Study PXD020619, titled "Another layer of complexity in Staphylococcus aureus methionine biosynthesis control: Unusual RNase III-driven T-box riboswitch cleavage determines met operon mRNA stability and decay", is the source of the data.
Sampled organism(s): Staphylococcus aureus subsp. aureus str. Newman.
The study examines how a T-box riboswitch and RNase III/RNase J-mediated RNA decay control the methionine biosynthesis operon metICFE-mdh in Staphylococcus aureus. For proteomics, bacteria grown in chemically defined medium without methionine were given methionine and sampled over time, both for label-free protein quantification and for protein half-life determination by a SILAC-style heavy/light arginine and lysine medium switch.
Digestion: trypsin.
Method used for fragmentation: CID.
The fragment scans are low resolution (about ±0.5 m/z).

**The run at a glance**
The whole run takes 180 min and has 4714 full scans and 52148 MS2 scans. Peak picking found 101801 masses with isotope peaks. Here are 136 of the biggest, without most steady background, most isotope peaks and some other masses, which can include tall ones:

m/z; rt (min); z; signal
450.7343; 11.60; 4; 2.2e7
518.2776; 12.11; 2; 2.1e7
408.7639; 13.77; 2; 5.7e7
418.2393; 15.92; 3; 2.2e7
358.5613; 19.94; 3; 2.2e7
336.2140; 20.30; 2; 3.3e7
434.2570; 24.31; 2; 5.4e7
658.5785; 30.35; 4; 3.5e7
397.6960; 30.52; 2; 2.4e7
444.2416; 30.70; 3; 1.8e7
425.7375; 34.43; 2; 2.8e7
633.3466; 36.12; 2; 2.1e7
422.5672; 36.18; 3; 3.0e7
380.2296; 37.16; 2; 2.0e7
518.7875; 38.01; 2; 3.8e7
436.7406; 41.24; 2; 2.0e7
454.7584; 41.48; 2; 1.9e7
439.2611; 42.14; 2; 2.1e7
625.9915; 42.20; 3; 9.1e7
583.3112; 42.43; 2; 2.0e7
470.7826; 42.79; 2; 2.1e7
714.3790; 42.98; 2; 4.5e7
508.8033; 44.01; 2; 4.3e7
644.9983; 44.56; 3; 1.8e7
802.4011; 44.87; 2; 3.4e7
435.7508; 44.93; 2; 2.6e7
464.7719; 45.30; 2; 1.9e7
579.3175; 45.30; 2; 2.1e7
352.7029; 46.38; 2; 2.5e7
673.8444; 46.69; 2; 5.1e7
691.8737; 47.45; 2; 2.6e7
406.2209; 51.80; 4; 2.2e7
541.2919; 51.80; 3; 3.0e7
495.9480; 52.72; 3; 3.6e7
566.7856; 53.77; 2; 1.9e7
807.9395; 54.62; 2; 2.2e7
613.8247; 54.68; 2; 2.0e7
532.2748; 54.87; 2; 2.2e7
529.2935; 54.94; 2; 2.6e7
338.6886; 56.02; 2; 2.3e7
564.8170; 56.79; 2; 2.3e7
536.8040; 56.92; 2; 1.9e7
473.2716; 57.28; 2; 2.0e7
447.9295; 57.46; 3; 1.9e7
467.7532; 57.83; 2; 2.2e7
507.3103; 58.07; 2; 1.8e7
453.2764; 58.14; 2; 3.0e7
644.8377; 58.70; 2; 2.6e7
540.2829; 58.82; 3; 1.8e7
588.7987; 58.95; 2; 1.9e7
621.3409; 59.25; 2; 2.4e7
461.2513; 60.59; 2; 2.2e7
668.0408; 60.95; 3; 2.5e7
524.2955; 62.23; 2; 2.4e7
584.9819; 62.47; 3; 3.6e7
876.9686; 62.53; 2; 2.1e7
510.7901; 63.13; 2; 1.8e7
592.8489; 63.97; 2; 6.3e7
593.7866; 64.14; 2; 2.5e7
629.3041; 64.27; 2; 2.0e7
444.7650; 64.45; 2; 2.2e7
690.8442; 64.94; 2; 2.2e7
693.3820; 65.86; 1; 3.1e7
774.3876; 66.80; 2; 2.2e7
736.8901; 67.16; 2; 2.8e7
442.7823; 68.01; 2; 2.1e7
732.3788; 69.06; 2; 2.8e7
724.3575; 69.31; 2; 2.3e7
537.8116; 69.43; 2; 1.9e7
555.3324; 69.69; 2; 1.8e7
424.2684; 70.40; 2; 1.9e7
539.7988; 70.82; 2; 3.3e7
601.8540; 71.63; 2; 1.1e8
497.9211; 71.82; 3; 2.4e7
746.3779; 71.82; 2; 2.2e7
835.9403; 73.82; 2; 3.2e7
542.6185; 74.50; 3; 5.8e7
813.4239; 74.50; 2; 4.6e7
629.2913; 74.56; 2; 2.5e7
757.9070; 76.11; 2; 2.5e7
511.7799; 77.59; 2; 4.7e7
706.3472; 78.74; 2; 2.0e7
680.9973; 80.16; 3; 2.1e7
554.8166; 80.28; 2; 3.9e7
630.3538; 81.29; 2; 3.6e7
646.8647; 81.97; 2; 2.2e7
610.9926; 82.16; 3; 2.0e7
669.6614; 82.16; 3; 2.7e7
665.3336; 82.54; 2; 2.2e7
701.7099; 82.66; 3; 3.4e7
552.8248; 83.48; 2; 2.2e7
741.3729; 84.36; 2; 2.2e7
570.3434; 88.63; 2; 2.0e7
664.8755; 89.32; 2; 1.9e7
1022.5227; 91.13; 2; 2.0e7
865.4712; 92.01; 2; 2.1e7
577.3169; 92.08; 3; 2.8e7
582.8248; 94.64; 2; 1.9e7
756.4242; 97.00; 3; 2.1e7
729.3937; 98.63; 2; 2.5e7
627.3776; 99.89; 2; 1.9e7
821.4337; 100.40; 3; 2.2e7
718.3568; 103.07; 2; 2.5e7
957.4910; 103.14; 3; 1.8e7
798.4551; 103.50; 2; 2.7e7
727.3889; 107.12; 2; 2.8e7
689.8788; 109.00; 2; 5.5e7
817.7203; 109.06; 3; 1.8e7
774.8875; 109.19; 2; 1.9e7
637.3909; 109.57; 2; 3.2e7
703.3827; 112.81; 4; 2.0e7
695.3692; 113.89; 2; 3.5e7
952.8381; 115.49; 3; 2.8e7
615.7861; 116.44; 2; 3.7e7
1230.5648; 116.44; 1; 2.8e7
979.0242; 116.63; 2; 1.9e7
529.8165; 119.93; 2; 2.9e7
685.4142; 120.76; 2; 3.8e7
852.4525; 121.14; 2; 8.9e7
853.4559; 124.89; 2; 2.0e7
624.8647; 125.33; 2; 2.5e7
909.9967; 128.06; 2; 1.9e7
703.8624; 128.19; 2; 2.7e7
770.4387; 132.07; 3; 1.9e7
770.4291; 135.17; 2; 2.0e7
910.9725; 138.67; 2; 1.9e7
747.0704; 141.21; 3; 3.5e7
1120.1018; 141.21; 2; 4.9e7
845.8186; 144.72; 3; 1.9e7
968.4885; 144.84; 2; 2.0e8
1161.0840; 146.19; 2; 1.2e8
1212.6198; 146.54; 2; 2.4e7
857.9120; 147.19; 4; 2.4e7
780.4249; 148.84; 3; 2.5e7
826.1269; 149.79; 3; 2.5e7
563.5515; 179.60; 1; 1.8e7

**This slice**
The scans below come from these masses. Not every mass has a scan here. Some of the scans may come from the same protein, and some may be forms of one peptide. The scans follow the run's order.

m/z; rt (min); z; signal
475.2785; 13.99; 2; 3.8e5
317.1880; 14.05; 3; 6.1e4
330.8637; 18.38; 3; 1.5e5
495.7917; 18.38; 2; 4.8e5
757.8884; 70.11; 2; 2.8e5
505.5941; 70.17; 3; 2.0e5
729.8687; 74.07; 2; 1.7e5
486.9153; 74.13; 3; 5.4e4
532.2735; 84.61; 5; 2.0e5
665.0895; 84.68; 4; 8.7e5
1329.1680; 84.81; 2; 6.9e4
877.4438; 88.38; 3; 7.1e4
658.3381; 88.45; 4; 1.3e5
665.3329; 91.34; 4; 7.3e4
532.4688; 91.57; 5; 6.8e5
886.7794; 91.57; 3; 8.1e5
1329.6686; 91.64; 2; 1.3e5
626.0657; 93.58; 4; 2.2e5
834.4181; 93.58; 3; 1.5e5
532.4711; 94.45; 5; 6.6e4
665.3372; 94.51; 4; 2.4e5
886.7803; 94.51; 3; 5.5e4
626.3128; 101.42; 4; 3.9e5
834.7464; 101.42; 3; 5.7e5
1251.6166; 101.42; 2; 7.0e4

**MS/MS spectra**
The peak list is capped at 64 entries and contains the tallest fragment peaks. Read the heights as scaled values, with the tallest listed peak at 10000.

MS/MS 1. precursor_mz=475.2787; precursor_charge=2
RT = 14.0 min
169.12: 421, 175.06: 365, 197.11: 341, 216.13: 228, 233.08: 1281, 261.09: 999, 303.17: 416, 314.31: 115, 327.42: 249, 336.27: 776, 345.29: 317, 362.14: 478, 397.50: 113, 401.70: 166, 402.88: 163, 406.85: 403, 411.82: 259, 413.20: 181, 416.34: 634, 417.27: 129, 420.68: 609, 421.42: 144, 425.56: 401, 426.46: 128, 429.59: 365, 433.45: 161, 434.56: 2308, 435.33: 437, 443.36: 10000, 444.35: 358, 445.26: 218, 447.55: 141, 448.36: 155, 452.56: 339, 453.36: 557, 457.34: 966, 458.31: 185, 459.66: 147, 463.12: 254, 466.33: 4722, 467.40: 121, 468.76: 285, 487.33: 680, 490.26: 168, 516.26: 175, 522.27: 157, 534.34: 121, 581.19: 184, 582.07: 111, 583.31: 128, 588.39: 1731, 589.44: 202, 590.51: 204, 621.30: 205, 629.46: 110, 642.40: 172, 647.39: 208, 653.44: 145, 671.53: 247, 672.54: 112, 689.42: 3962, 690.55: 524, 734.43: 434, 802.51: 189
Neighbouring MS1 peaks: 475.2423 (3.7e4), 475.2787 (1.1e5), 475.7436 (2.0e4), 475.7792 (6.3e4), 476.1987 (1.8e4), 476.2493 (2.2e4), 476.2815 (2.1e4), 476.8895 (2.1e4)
Fragment ions:
175.06 y1+
303.17 y2+
416.34 y3+
487.33 y4+
588.39 y5+
689.42 y6+
261.09 b2+
362.14 b3+
463.12 b4+
647.39 b6+
233.08 a2+
466.33 precursor-H2O++
417.27 y3+ isotope
589.44 y5+ isotope
690.55 y6+ isotope
ID: M[Oxidation]LTTAIKR (99%)
Protein: Small ribosomal subunit protein bS18 (rpsR, A6QE49)

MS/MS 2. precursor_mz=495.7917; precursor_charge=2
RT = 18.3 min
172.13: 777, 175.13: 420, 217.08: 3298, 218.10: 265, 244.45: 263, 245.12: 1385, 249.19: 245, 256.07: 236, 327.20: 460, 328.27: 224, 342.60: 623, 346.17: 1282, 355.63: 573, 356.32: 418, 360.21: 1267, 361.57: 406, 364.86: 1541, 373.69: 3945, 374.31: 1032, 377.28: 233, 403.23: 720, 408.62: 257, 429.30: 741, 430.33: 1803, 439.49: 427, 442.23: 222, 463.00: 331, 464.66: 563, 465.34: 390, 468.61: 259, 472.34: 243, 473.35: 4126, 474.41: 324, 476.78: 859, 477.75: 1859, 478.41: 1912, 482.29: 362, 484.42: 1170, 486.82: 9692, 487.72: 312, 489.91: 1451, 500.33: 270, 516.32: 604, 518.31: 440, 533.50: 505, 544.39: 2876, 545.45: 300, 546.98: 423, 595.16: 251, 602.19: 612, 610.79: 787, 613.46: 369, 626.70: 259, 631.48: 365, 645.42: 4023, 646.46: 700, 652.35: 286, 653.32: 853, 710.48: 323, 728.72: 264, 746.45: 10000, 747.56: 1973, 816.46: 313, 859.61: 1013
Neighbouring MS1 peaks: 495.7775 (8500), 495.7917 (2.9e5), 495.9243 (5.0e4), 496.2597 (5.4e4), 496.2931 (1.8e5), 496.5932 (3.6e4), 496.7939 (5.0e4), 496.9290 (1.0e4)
Fragment ions:
175.13 y1+
360.21 y2+
473.35 y3+
544.39 y4+
645.42 y5+
746.45 y6+
373.69 y6++
859.61 y7+
430.33 y7++
245.12 b2+
346.17 b3+
518.31 b5+
631.48 b6+
816.46 b7+
364.86 y6-H2O++
429.30 b4-H2O+
500.33 b5-H2O+
217.08 a2+
486.82 precursor-H2O++
474.41 y3+ isotope
545.45 y4+ isotope
646.46 y5+ isotope
747.56 y6+ isotope
ID: MLTTAIK[Carbamidomethyl]R (90%)
Protein: Small ribosomal subunit protein bS18 (rpsR, A6QE49)

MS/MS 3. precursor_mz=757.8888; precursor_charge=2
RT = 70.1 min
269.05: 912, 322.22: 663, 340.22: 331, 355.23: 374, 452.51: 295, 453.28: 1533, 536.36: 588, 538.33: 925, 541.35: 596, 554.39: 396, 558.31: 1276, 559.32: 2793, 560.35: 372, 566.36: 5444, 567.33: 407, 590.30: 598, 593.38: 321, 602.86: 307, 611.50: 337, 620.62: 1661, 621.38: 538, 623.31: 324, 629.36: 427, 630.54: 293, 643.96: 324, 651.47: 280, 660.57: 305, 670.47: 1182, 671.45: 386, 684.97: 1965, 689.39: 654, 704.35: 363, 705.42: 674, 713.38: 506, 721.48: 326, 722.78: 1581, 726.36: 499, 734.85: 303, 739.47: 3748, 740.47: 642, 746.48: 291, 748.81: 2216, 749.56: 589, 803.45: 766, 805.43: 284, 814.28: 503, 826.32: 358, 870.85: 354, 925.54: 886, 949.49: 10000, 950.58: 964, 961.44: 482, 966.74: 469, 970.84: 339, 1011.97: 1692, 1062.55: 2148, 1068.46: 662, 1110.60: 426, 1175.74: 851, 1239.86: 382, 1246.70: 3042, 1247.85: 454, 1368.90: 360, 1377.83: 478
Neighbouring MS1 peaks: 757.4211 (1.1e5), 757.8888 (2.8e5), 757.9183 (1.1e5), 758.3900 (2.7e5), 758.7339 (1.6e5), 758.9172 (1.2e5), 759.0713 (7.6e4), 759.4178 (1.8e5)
Fragment ions:
590.30 y4+
689.39 y5+
949.49 y7+
1062.55 y8+
1175.74 y9+
1246.70 y10+
1377.83 y11+
269.05 b2+
340.22 b3+
453.28 b4+
566.36 b5+
826.32 b7+
925.54 b8+
1110.60 b9+
620.62 b10++
684.97 b11++
322.22 b3-H2O+
538.33 a5+
748.81 precursor-H2O++
567.33 b5+ isotope
950.58 y7+ isotope
1247.85 y10+ isotope
ID: HMALLPYVK[Carbamidomethyl]EEQ (70%); else none of these (30%)
Protein: Small ribosomal subunit protein bS18 (rpsR, A6QE49), if the peptide is right

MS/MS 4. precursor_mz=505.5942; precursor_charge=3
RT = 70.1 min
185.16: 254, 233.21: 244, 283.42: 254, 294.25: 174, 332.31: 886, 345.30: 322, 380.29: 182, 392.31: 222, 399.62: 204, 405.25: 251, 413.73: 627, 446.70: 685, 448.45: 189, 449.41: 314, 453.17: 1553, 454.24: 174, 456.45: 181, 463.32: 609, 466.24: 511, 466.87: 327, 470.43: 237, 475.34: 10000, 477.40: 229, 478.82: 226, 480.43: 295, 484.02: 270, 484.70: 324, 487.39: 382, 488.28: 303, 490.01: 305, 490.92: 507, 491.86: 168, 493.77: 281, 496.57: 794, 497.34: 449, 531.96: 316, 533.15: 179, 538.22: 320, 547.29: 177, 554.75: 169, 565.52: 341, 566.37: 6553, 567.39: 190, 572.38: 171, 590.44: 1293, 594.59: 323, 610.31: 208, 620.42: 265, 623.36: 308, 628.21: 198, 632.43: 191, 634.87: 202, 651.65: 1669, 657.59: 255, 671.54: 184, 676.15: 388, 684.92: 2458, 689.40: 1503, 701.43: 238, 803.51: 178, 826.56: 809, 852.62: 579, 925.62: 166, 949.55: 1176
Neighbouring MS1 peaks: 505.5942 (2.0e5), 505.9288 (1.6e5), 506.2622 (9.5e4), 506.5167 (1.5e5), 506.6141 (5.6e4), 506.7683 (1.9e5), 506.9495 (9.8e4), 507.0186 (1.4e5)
Fragment ions:
405.25 y3+
590.44 y4+
689.40 y5+
852.62 y6+
949.55 y7+
475.34 y7++
531.96 y8++
453.17 b4+
566.37 b5+
332.31 b6++
826.56 b7+
925.62 b8+
463.32 b8++
620.42 b10++
684.92 b11++
454.24 b4+ isotope
567.39 b5+ isotope
ID: HMALLPYVK[Carbamidomethyl]EEQ (65%); else HMALLPYVKE[Carbamidomethyl]EQ (5%); else none of these (30%)
These differ only in where the modification sits.
Protein: Small ribosomal subunit protein bS18 (rpsR, A6QE49), if the peptide is right

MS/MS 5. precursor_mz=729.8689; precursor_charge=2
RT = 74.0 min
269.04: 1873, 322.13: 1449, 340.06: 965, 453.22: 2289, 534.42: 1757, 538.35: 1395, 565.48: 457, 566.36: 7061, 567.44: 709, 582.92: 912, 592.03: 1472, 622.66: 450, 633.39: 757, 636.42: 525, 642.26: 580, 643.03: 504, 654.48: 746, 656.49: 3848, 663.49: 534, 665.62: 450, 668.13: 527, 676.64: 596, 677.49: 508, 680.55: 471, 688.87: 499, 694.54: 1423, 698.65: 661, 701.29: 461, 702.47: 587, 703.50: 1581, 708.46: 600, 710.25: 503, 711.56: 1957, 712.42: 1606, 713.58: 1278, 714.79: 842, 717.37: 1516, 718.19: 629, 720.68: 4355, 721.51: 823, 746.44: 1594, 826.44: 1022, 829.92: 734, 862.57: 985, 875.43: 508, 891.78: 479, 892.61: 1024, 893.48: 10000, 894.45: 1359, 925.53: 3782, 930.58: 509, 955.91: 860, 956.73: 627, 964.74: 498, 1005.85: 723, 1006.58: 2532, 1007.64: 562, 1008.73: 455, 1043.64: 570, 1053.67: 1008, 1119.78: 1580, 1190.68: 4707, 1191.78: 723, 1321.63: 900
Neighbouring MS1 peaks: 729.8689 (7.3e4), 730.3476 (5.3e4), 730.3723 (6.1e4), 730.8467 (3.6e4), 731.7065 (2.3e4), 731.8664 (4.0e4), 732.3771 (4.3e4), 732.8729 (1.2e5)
Fragment ions:
534.42 y4+
633.39 y5+
893.48 y7+
1006.58 y8+
1119.78 y9+
1190.68 y10+
1321.63 y11+
269.04 b2+
340.06 b3+
453.22 b4+
566.36 b5+
663.49 b6+
826.44 b7+
925.53 b8+
1053.67 b9+
592.03 b10++
656.49 b11++
875.43 y7-H2O+
322.13 b3-H2O+
538.35 a5+
720.68 precursor-H2O++
567.44 b5+ isotope
894.45 y7+ isotope
1007.64 y8+ isotope
1191.78 y10+ isotope
ID: HMALLPYVKEEQ[Deamidated] (98%)
Protein: Small ribosomal subunit protein bS18 (rpsR, A6QE49)

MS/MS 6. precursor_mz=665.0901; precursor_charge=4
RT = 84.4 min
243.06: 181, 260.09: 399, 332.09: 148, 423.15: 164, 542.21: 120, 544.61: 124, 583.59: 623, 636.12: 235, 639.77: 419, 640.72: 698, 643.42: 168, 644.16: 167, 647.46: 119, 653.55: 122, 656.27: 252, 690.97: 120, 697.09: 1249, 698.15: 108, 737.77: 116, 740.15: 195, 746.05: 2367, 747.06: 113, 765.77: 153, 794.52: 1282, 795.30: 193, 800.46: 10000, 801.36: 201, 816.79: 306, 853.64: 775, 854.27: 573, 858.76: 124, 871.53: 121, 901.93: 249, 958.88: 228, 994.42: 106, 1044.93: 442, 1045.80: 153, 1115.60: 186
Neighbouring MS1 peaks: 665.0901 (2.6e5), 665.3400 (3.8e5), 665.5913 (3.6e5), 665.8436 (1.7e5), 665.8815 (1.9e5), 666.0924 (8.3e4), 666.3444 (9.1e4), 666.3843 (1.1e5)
Fragment ions:
583.59 y9++
640.72 y10++
816.79 y13++
901.93 y15++
958.88 y16++
1044.93 y18++
746.05 y19+++
800.46 y20+++
853.64 y21+++
260.09 b2+
697.09 y18+++ or y11++
794.52 y20-H2O+++ or y20-NH3+++
ID: VC[Carbamidomethyl]YFTANGITHIDYKDTELLKR (99%)
Protein: Small ribosomal subunit protein bS18 (rpsR, A6QE49)

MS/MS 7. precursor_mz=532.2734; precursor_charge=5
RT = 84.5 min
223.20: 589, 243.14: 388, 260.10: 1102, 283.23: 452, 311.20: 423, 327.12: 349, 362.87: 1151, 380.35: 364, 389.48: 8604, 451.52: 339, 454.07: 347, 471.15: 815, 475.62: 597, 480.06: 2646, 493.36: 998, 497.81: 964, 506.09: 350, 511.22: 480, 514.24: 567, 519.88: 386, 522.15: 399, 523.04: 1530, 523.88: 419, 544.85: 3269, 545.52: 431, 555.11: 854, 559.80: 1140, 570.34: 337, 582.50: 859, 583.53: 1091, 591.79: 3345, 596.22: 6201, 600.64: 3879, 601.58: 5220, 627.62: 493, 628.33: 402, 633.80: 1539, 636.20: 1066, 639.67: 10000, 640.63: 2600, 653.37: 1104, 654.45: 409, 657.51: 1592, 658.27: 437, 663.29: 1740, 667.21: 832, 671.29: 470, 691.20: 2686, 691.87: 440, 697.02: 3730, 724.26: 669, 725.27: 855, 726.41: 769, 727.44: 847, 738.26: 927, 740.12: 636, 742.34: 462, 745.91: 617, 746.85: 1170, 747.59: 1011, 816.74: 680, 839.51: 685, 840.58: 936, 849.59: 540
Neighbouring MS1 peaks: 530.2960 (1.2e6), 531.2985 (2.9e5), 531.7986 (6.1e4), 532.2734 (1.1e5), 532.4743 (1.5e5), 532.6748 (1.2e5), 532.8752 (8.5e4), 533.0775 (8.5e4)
Fragment ions:
583.53 y9++
544.85 y13+++
582.50 y14+++
601.58 y15+++
639.67 y16+++
663.29 y17+++
697.02 y18+++
260.10 b2+
570.34 b4+
671.29 b5+
742.34 b6+
746.85 b13++
653.37 b5-H2O+
654.45 b5-H2O+ isotope
ID: VC[Carbamidomethyl]YFTANGITHIDYKDTELLKR (99%)
Protein: Small ribosomal subunit protein bS18 (rpsR, A6QE49)

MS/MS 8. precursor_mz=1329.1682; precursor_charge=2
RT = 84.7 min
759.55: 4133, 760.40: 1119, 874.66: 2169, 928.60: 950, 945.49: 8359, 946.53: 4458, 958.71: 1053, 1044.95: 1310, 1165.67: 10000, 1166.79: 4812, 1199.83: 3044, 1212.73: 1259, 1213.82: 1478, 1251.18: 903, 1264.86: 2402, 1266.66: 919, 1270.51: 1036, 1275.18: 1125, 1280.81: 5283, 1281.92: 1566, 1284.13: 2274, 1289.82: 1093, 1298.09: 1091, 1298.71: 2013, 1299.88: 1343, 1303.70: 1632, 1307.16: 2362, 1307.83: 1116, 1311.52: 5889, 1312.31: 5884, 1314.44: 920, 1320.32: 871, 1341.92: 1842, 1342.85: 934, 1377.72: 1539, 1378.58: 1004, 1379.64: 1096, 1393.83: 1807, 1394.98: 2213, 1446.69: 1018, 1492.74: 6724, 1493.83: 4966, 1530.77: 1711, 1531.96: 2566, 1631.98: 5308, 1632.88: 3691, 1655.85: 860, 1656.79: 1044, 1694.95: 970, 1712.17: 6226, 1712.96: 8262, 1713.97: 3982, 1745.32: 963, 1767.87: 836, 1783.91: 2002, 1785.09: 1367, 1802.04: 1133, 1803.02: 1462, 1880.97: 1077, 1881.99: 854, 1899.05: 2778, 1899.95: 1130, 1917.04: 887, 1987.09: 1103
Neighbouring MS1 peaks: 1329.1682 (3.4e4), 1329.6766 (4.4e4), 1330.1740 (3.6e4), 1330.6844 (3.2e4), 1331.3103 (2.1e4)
Fragment ions:
759.55 y6+
874.66 y7+
1165.67 y9+
1280.81 y10+
1393.83 y11+
1530.77 y12+
1631.98 y13+
1802.04 y15+
958.71 y16++
1987.09 y17+
1199.83 y20++
1377.72 b12+
1492.74 b13+
1655.85 b14+
1783.91 b15+
1880.97 b16-H2O+
1899.05 b16+ or y16-NH3+
1320.32 precursor-H2O++
760.40 y6+ isotope
1166.79 y9+ isotope
1281.92 y10+ isotope
1378.58 b12+ isotope
1493.83 b13+ isotope
1632.88 y13+ isotope
1656.79 b14+ isotope
1803.02 y15+ isotope
1881.99 b16-H2O+ isotope
ID: VC[Carbamidomethyl]YFTANGITHIDYKDTELLKR (99%)
Protein: Small ribosomal subunit protein bS18 (rpsR, A6QE49)

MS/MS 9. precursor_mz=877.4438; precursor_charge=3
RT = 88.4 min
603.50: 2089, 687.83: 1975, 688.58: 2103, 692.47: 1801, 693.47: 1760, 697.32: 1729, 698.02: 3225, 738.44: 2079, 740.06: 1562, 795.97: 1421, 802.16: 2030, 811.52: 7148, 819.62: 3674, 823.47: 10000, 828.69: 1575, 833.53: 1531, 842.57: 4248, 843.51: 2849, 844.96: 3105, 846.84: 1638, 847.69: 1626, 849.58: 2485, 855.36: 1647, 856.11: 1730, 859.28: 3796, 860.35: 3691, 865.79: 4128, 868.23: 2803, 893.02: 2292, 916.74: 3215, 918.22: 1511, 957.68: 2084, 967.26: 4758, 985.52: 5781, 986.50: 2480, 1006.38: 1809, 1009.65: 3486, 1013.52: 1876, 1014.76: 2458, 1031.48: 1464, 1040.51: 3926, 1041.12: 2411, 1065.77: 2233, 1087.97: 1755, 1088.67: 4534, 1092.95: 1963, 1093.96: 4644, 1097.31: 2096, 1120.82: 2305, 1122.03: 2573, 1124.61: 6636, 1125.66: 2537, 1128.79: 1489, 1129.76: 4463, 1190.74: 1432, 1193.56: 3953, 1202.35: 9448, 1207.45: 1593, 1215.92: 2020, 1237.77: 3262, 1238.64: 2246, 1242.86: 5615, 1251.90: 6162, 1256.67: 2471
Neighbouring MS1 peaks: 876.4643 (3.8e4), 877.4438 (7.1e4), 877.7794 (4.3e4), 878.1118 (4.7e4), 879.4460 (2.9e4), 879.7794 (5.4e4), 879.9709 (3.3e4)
Fragment ions:
603.50 y5+
1009.65 y8+
1124.61 y9+
1237.77 y10+
687.83 y11++
738.44 y12++
823.47 y14++
916.74 y16++
967.26 y17++
1040.51 y18++
1122.03 y19++
1202.35 y20++
1251.90 y21++
985.52 b8+
1256.67 b11+
697.32 b12++
811.52 b14++
893.02 b15++
1014.76 b17++
1129.76 b19++
1242.86 b21++
986.50 b8+ isotope
1125.66 y9+ isotope
1238.64 y10+ isotope
ID: KVC[Carbamidomethyl]YFTAN[Deamidated]GITHIDYKDTELLK (98%)
Protein: Small ribosomal subunit protein bS18 (rpsR, A6QE49)

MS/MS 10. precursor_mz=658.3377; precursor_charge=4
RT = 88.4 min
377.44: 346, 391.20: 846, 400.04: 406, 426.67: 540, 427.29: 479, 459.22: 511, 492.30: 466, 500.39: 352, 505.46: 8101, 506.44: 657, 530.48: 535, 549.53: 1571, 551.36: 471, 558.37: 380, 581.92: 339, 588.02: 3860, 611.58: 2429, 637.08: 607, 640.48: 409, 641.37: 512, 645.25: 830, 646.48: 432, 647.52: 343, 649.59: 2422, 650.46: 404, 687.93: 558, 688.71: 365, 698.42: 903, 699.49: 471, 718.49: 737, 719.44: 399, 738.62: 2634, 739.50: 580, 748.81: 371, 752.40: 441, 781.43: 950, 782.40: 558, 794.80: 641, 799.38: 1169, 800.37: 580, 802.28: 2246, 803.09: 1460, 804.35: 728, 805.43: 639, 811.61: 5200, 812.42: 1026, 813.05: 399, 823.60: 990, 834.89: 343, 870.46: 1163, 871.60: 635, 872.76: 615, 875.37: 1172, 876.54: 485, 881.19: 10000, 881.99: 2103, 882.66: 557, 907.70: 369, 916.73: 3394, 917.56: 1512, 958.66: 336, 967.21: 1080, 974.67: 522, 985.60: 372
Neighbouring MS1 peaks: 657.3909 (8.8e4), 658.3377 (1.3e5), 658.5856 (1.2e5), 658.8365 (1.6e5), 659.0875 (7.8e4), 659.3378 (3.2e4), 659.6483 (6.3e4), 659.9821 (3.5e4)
Same neutral mass as scan 9, at another charge and at about the same time. Recurring here: that scan's b8+, b14++, y12++, y14++, y16++ and y17++.
Fragment ions:
718.49 y6+
505.46 y8++
738.62 y12++
823.60 y14++
549.53 y14+++
881.19 y15++
588.02 y15+++
916.73 y16++
611.58 y16+++
967.21 y17++
645.25 y17+++
551.36 b4+
698.42 b5+
799.38 b6+
870.46 b7+
985.60 b8+
811.61 b14++
781.43 b6-H2O+
699.49 b5+ isotope
719.44 y6+ isotope
800.37 b6+ isotope
871.60 b7+ isotope
ID: KVC[Carbamidomethyl]YFTAN[Deamidated]GITHIDYKDTELLK (95%)
Protein: Small ribosomal subunit protein bS18 (rpsR, A6QE49)

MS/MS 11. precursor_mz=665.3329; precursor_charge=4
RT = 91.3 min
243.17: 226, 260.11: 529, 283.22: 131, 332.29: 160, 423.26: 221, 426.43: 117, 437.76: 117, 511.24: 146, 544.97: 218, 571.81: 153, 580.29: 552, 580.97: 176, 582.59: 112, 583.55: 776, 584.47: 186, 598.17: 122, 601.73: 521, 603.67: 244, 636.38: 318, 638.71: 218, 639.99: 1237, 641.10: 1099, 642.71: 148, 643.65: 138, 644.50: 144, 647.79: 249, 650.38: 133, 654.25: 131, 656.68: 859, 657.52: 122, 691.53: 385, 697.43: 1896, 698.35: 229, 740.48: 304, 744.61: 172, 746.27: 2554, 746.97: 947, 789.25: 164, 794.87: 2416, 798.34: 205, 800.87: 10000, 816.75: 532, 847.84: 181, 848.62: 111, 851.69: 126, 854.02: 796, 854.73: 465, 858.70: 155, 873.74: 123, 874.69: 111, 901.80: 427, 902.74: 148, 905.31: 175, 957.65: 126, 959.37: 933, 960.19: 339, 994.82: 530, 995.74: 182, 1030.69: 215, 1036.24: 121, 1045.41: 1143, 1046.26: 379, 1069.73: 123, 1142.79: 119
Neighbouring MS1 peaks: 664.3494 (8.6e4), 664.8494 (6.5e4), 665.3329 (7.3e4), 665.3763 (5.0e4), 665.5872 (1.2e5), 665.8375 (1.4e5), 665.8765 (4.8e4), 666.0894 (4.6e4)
Compared with scan 6, this peptide measures about 0.97 Da heavier. The peaks in common include scan 6's y9++, y13++, y15++, y16++, y18++, y19+++, y20+++ and y21+++.
Fragment ions:
583.55 y9++
816.75 y13++
901.80 y15++
959.37 y16++
639.99 y16+++
994.82 y17++
1045.41 y18++
746.27 y19+++
800.87 y20+++
854.02 y21+++
260.11 b2+
423.26 b3+
697.43 y11++ or y18+++
794.87 y20-NH3+++ or y20-H2O+++
ID: VC[Carbamidomethyl]YFTAN[Deamidated]GITHIDYKDTELLKR (70%); else none of these (30%)
Protein: Small ribosomal subunit protein bS18 (rpsR, A6QE49), if the peptide is right

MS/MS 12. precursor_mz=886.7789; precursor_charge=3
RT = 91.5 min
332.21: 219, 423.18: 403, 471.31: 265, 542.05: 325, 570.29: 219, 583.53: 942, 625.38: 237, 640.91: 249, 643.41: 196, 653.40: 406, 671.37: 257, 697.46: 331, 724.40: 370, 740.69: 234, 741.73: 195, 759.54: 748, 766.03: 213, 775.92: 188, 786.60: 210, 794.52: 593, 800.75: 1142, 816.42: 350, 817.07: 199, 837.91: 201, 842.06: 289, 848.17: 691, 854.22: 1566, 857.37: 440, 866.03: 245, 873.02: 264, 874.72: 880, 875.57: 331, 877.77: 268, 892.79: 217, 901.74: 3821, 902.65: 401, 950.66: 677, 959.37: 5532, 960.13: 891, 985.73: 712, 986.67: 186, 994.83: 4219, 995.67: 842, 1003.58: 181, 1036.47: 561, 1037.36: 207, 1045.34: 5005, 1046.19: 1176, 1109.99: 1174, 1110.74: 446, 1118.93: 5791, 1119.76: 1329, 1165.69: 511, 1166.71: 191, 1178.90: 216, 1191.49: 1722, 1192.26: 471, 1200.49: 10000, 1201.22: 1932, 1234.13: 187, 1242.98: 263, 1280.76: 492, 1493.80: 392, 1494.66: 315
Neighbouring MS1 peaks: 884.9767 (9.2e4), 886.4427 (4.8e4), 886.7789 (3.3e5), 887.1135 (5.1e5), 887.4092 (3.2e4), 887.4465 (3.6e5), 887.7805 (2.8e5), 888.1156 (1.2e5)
Against scan 6, this peptide measures about 0.98 Da heavier. Recurring here: that scan's y9++, y10++, y13++, y15++, y16++, y18++ and y20+++.
Fragment ions:
759.54 y6+
874.72 y7+
1165.69 y9+
583.53 y9++
1280.76 y10+
640.91 y10++
766.03 y12++
816.42 y13++
873.02 y14++
901.74 y15++
959.37 y16++
994.83 y17++
1045.34 y18++
1118.93 y19++
1200.49 y20++
800.75 y20+++
854.22 y21+++
423.18 b3+
570.29 b4+
671.37 b5+
857.37 b7+
1493.80 b13+
1178.90 b20++
653.40 b5-H2O+
724.40 b6-H2O+
1109.99 y19-H2O++ or y19-NH3++
1191.49 y20-H2O++ or y20-NH3++
875.57 y7+ isotope
1166.71 y9+ isotope
1494.66 b13+ isotope
ID: VC[Carbamidomethyl]YFTAN[Deamidated]GITHIDYKDTELLKR (98%)
Protein: Small ribosomal subunit protein bS18 (rpsR, A6QE49)

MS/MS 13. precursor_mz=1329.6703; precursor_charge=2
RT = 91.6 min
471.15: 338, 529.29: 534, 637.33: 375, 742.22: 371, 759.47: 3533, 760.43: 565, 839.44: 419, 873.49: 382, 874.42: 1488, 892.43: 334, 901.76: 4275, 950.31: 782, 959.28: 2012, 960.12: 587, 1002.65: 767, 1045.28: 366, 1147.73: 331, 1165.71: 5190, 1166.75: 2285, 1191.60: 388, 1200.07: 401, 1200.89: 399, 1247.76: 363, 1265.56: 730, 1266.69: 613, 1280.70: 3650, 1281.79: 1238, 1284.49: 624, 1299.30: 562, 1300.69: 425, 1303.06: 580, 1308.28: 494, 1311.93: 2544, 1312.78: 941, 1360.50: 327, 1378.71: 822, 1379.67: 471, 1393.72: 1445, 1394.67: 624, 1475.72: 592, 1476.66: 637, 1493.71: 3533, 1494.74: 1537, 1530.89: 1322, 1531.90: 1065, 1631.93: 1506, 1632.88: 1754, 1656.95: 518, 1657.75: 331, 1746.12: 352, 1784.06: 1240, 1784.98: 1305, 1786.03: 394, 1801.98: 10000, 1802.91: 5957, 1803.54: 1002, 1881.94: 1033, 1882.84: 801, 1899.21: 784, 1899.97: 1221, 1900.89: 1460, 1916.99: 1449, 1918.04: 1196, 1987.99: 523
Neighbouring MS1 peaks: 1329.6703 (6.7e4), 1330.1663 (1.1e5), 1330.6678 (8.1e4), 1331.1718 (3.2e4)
The same neutral mass as scan 12, at another charge and at about the same time. Recurring here: scan 12's y6+, y7+, y9+, y10+, y15++, y16++, y18++ and y20++.
Fragment ions:
529.29 y4+
759.47 y6+
874.42 y7+
1002.65 y8+
1165.71 y9+
1280.70 y10+
1393.72 y11+
1530.89 y12+
1631.93 y13+
1801.98 y15+
901.76 y15++
1916.99 y16+
959.28 y16++
1987.99 y17+
1045.28 y18++
1200.07 y20++
742.22 b6+
1265.56 b11+
1378.71 b12+
1493.71 b13+
1656.95 b14+
1147.73 y9-H2O+
1784.06 y15-H2O+
839.44 b7-H2O+
1475.72 b13-H2O+
1476.66 b13-NH3+
1881.94 b16-H2O+
1899.97 b16+ or y16-NH3+
760.43 y6+ isotope
1166.75 y9+ isotope
1266.69 b11+ isotope
1281.79 y10+ isotope
1379.67 b12+ isotope
1394.67 y11+ isotope
1494.74 b13+ isotope
1531.90 y12+ isotope
1632.88 y13+ isotope
1802.91 y15+ isotope
1918.04 y16+ isotope
ID: VC[Carbamidomethyl]YFTAN[Deamidated]GITHIDYKDTELLKR (95%)
Protein: Small ribosomal subunit protein bS18 (rpsR, A6QE49)

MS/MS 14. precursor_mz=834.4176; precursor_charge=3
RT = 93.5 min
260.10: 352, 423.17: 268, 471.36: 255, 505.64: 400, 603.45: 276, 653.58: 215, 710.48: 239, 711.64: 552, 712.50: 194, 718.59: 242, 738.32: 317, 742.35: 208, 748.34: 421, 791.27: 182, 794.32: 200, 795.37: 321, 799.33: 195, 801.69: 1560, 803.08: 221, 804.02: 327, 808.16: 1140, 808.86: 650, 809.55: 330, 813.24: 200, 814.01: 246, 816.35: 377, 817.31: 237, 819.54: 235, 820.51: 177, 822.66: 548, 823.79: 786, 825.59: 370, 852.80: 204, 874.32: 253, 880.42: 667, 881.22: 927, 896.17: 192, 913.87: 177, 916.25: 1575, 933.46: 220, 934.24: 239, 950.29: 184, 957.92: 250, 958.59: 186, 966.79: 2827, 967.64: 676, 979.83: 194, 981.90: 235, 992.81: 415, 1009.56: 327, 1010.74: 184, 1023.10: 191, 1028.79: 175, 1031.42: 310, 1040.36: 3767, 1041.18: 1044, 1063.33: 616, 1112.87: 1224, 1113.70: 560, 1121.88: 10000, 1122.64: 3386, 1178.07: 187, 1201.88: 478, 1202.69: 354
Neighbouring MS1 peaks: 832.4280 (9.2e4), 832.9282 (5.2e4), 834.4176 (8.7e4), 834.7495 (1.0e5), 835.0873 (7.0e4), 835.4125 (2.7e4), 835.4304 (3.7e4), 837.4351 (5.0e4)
Compared with scan 8, this peptide measures about 156.09 Da lighter. Shifted by that mass, divided by the ion's charge: that scan's y6+ to 603.45 (y5+ here), y7+ to 718.59 (y6+ here), y9+ to 1009.56 (y8+ here), y16++ to 880.42 (y15++ here).
Fragment ions:
603.45 y5+
718.59 y6+
1009.56 y8+
880.42 y15++
916.25 y16++
966.79 y17++
1040.36 y18++
1201.88 y20++
801.69 y20+++
423.17 b3+
742.35 b6+
1121.88 y19++ or b19++
1010.74 y8+ isotope
ID: VC[Carbamidomethyl]YFTANGITHIDYKDTELLK (99%)
Protein: Small ribosomal subunit protein bS18 (rpsR, A6QE49)

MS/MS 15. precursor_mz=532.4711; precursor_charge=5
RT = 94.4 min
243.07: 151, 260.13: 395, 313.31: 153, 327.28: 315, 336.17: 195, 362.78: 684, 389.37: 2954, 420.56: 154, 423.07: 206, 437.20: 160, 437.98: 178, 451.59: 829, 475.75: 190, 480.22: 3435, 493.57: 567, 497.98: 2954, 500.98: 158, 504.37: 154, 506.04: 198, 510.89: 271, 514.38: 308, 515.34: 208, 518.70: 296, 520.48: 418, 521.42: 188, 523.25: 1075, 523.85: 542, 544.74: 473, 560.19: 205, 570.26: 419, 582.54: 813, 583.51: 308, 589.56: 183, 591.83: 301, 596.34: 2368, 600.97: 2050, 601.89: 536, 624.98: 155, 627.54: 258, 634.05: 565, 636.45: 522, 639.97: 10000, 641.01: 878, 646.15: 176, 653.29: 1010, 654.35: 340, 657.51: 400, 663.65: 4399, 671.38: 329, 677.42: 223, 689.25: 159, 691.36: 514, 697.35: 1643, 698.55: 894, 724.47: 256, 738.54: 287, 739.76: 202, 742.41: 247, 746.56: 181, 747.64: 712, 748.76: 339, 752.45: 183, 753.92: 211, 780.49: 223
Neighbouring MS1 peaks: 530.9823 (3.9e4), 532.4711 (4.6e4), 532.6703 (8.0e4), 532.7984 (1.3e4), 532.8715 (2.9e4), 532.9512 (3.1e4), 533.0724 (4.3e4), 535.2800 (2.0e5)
The same neutral mass as scan 12, at another charge, but 3 min later. Shared peaks include that scan's b3+, b4+ and b5+.
Fragment ions:
582.54 y14+++
639.97 y16+++
663.65 y17+++
260.13 b2+
423.07 b3+
570.26 b4+
671.38 b5+
653.29 b5-H2O+
697.35 y11++ or y18+++
654.35 b5-H2O+ isotope
ID: VC[Carbamidomethyl]YFTAN[Deamidated]GITHIDYKDTELLKR (85%); else none of these (15%)
Protein: Small ribosomal subunit protein bS18 (rpsR, A6QE49)

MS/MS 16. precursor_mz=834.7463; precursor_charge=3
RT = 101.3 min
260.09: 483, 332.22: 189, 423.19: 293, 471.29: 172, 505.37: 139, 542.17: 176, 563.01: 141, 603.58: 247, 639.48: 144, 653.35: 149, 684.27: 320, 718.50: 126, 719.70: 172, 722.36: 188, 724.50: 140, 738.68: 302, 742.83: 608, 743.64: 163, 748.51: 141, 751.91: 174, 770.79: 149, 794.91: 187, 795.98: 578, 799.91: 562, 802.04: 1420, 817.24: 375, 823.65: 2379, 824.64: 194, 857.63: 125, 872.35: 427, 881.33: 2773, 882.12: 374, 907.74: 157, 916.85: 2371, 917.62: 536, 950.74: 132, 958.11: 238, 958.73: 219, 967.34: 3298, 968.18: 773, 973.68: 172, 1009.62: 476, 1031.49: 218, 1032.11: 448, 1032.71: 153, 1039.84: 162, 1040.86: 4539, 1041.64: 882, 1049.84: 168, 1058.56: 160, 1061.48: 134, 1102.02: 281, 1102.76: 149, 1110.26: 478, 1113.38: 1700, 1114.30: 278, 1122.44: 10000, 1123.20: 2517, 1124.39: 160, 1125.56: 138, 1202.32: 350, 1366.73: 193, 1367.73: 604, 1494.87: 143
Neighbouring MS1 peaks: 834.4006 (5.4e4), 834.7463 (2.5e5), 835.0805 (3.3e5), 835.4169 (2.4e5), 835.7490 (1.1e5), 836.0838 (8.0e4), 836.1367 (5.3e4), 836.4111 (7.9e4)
Compared with scan 14, this peptide measures about 0.99 Da heavier. Shared peaks include that scan's b3+, y5+, y8+, y18++, y20++ and y20+++.
Fragment ions:
603.58 y5+
1009.62 y8+
823.65 y14++
881.33 y15++
916.85 y16++
967.34 y17++
1040.86 y18++
1202.32 y20++
802.04 y20+++
423.19 b3+
958.11 y17-H2O++
1031.49 y18-H2O++
1122.44 y19++ or b19++
ID: VC[Carbamidomethyl]YFTAN[Deamidated]GITHIDYKDTELLK (98%)
Protein: Small ribosomal subunit protein bS18 (rpsR, A6QE49)

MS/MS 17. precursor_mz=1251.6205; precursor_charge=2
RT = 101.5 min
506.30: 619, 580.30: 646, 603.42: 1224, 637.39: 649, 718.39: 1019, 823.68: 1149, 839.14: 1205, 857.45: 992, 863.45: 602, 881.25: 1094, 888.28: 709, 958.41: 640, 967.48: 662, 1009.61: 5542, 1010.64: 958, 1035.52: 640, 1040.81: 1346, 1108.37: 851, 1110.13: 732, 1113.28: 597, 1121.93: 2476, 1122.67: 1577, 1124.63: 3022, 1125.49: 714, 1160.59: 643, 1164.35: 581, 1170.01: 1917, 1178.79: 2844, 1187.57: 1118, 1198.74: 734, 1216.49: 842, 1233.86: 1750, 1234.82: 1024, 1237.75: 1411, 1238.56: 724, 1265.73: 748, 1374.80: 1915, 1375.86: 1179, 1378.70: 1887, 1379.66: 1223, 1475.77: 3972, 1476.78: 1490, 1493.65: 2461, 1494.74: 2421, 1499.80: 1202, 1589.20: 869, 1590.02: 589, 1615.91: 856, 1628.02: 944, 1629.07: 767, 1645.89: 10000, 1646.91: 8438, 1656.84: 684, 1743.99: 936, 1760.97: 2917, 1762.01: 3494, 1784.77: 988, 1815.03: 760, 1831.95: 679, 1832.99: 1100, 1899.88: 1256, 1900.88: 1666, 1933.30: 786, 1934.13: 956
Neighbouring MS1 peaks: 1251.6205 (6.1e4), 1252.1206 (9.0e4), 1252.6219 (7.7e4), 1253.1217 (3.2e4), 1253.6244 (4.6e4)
Same neutral mass as scan 16, at another charge and at about the same time. Recurring here: scan 16's y5+, y8+, y14++, y15++ and y18++.
Fragment ions:
603.42 y5+
718.39 y6+
1009.61 y8+
1124.63 y9+
1237.75 y10+
1374.80 y11+
1475.77 y12+
1645.89 y14+
823.68 y14++
1760.97 y15+
881.25 y15++
1831.95 y16+
1040.81 y18++
857.45 b7+
1265.73 b11+
1378.70 b12+
1493.65 b13+
1656.84 b14+
1784.77 b15+
1899.88 b16+
1178.79 b20++
1743.99 y15-NH3+
1815.03 y16-NH3+
1010.64 y8+ isotope
1125.49 y9+ isotope
1238.56 y10+ isotope
1375.86 y11+ isotope
1379.66 b12+ isotope
1476.78 y12+ isotope
1494.74 b13+ isotope
1646.91 y14+ isotope
1762.01 y15+ isotope
1900.88 b16+ isotope
ID: VC[Carbamidomethyl]YFTAN[Deamidated]GITHIDYKDTELLK (99%)
Protein: Small ribosomal subunit protein bS18 (rpsR, A6QE49)

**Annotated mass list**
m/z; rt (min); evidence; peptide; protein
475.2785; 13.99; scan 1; M[Oxidation]LTTAIKR; rpsR
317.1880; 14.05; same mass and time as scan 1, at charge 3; M[Oxidation]LTTAIKR; rpsR
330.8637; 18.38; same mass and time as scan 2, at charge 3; MLTTAIK[Carbamidomethyl]R; rpsR
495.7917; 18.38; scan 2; MLTTAIK[Carbamidomethyl]R; rpsR
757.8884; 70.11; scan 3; HMALLPYVK[Carbamidomethyl]EEQ (uncertain); rpsR, if the peptide is right
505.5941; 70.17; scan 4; HMALLPYVK[Carbamidomethyl]EEQ (uncertain); rpsR, if the peptide is right
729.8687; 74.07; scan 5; HMALLPYVKEEQ[Deamidated]; rpsR
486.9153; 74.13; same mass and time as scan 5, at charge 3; HMALLPYVKEEQ[Deamidated]; rpsR
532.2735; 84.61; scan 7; VC[Carbamidomethyl]YFTANGITHIDYKDTELLKR; rpsR
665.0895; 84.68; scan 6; VC[Carbamidomethyl]YFTANGITHIDYKDTELLKR; rpsR
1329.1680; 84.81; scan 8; VC[Carbamidomethyl]YFTANGITHIDYKDTELLKR; rpsR
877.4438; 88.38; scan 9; KVC[Carbamidomethyl]YFTAN[Deamidated]GITHIDYKDTELLK; rpsR
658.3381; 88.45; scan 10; KVC[Carbamidomethyl]YFTAN[Deamidated]GITHIDYKDTELLK; rpsR
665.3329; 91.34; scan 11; VC[Carbamidomethyl]YFTAN[Deamidated]GITHIDYKDTELLKR (uncertain); rpsR, if the peptide is right
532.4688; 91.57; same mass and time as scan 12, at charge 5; VC[Carbamidomethyl]YFTAN[Deamidated]GITHIDYKDTELLKR; rpsR
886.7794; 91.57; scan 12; VC[Carbamidomethyl]YFTAN[Deamidated]GITHIDYKDTELLKR; rpsR
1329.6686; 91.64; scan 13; VC[Carbamidomethyl]YFTAN[Deamidated]GITHIDYKDTELLKR; rpsR
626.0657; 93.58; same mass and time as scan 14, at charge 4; VC[Carbamidomethyl]YFTANGITHIDYKDTELLK; rpsR
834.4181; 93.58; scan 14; VC[Carbamidomethyl]YFTANGITHIDYKDTELLK; rpsR
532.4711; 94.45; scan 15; VC[Carbamidomethyl]YFTAN[Deamidated]GITHIDYKDTELLKR; rpsR
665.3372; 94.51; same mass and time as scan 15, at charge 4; VC[Carbamidomethyl]YFTAN[Deamidated]GITHIDYKDTELLKR; rpsR
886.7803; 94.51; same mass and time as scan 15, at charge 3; VC[Carbamidomethyl]YFTAN[Deamidated]GITHIDYKDTELLKR; rpsR
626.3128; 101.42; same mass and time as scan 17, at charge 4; VC[Carbamidomethyl]YFTAN[Deamidated]GITHIDYKDTELLK; rpsR
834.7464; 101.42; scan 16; VC[Carbamidomethyl]YFTAN[Deamidated]GITHIDYKDTELLK; rpsR
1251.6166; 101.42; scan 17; VC[Carbamidomethyl]YFTAN[Deamidated]GITHIDYKDTELLK; rpsR

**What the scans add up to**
- Scans 1, 2, 5, 6, 7, 8, 9, 10, 12, 13, 14, 15, 16 and 17: 5 peptides of Small ribosomal subunit protein bS18 (rpsR, A6QE49). These scans cover residues 14-36, 59-66 and 69-80 of its 80 residues. Scans 3, 4 and 11 may belong here too.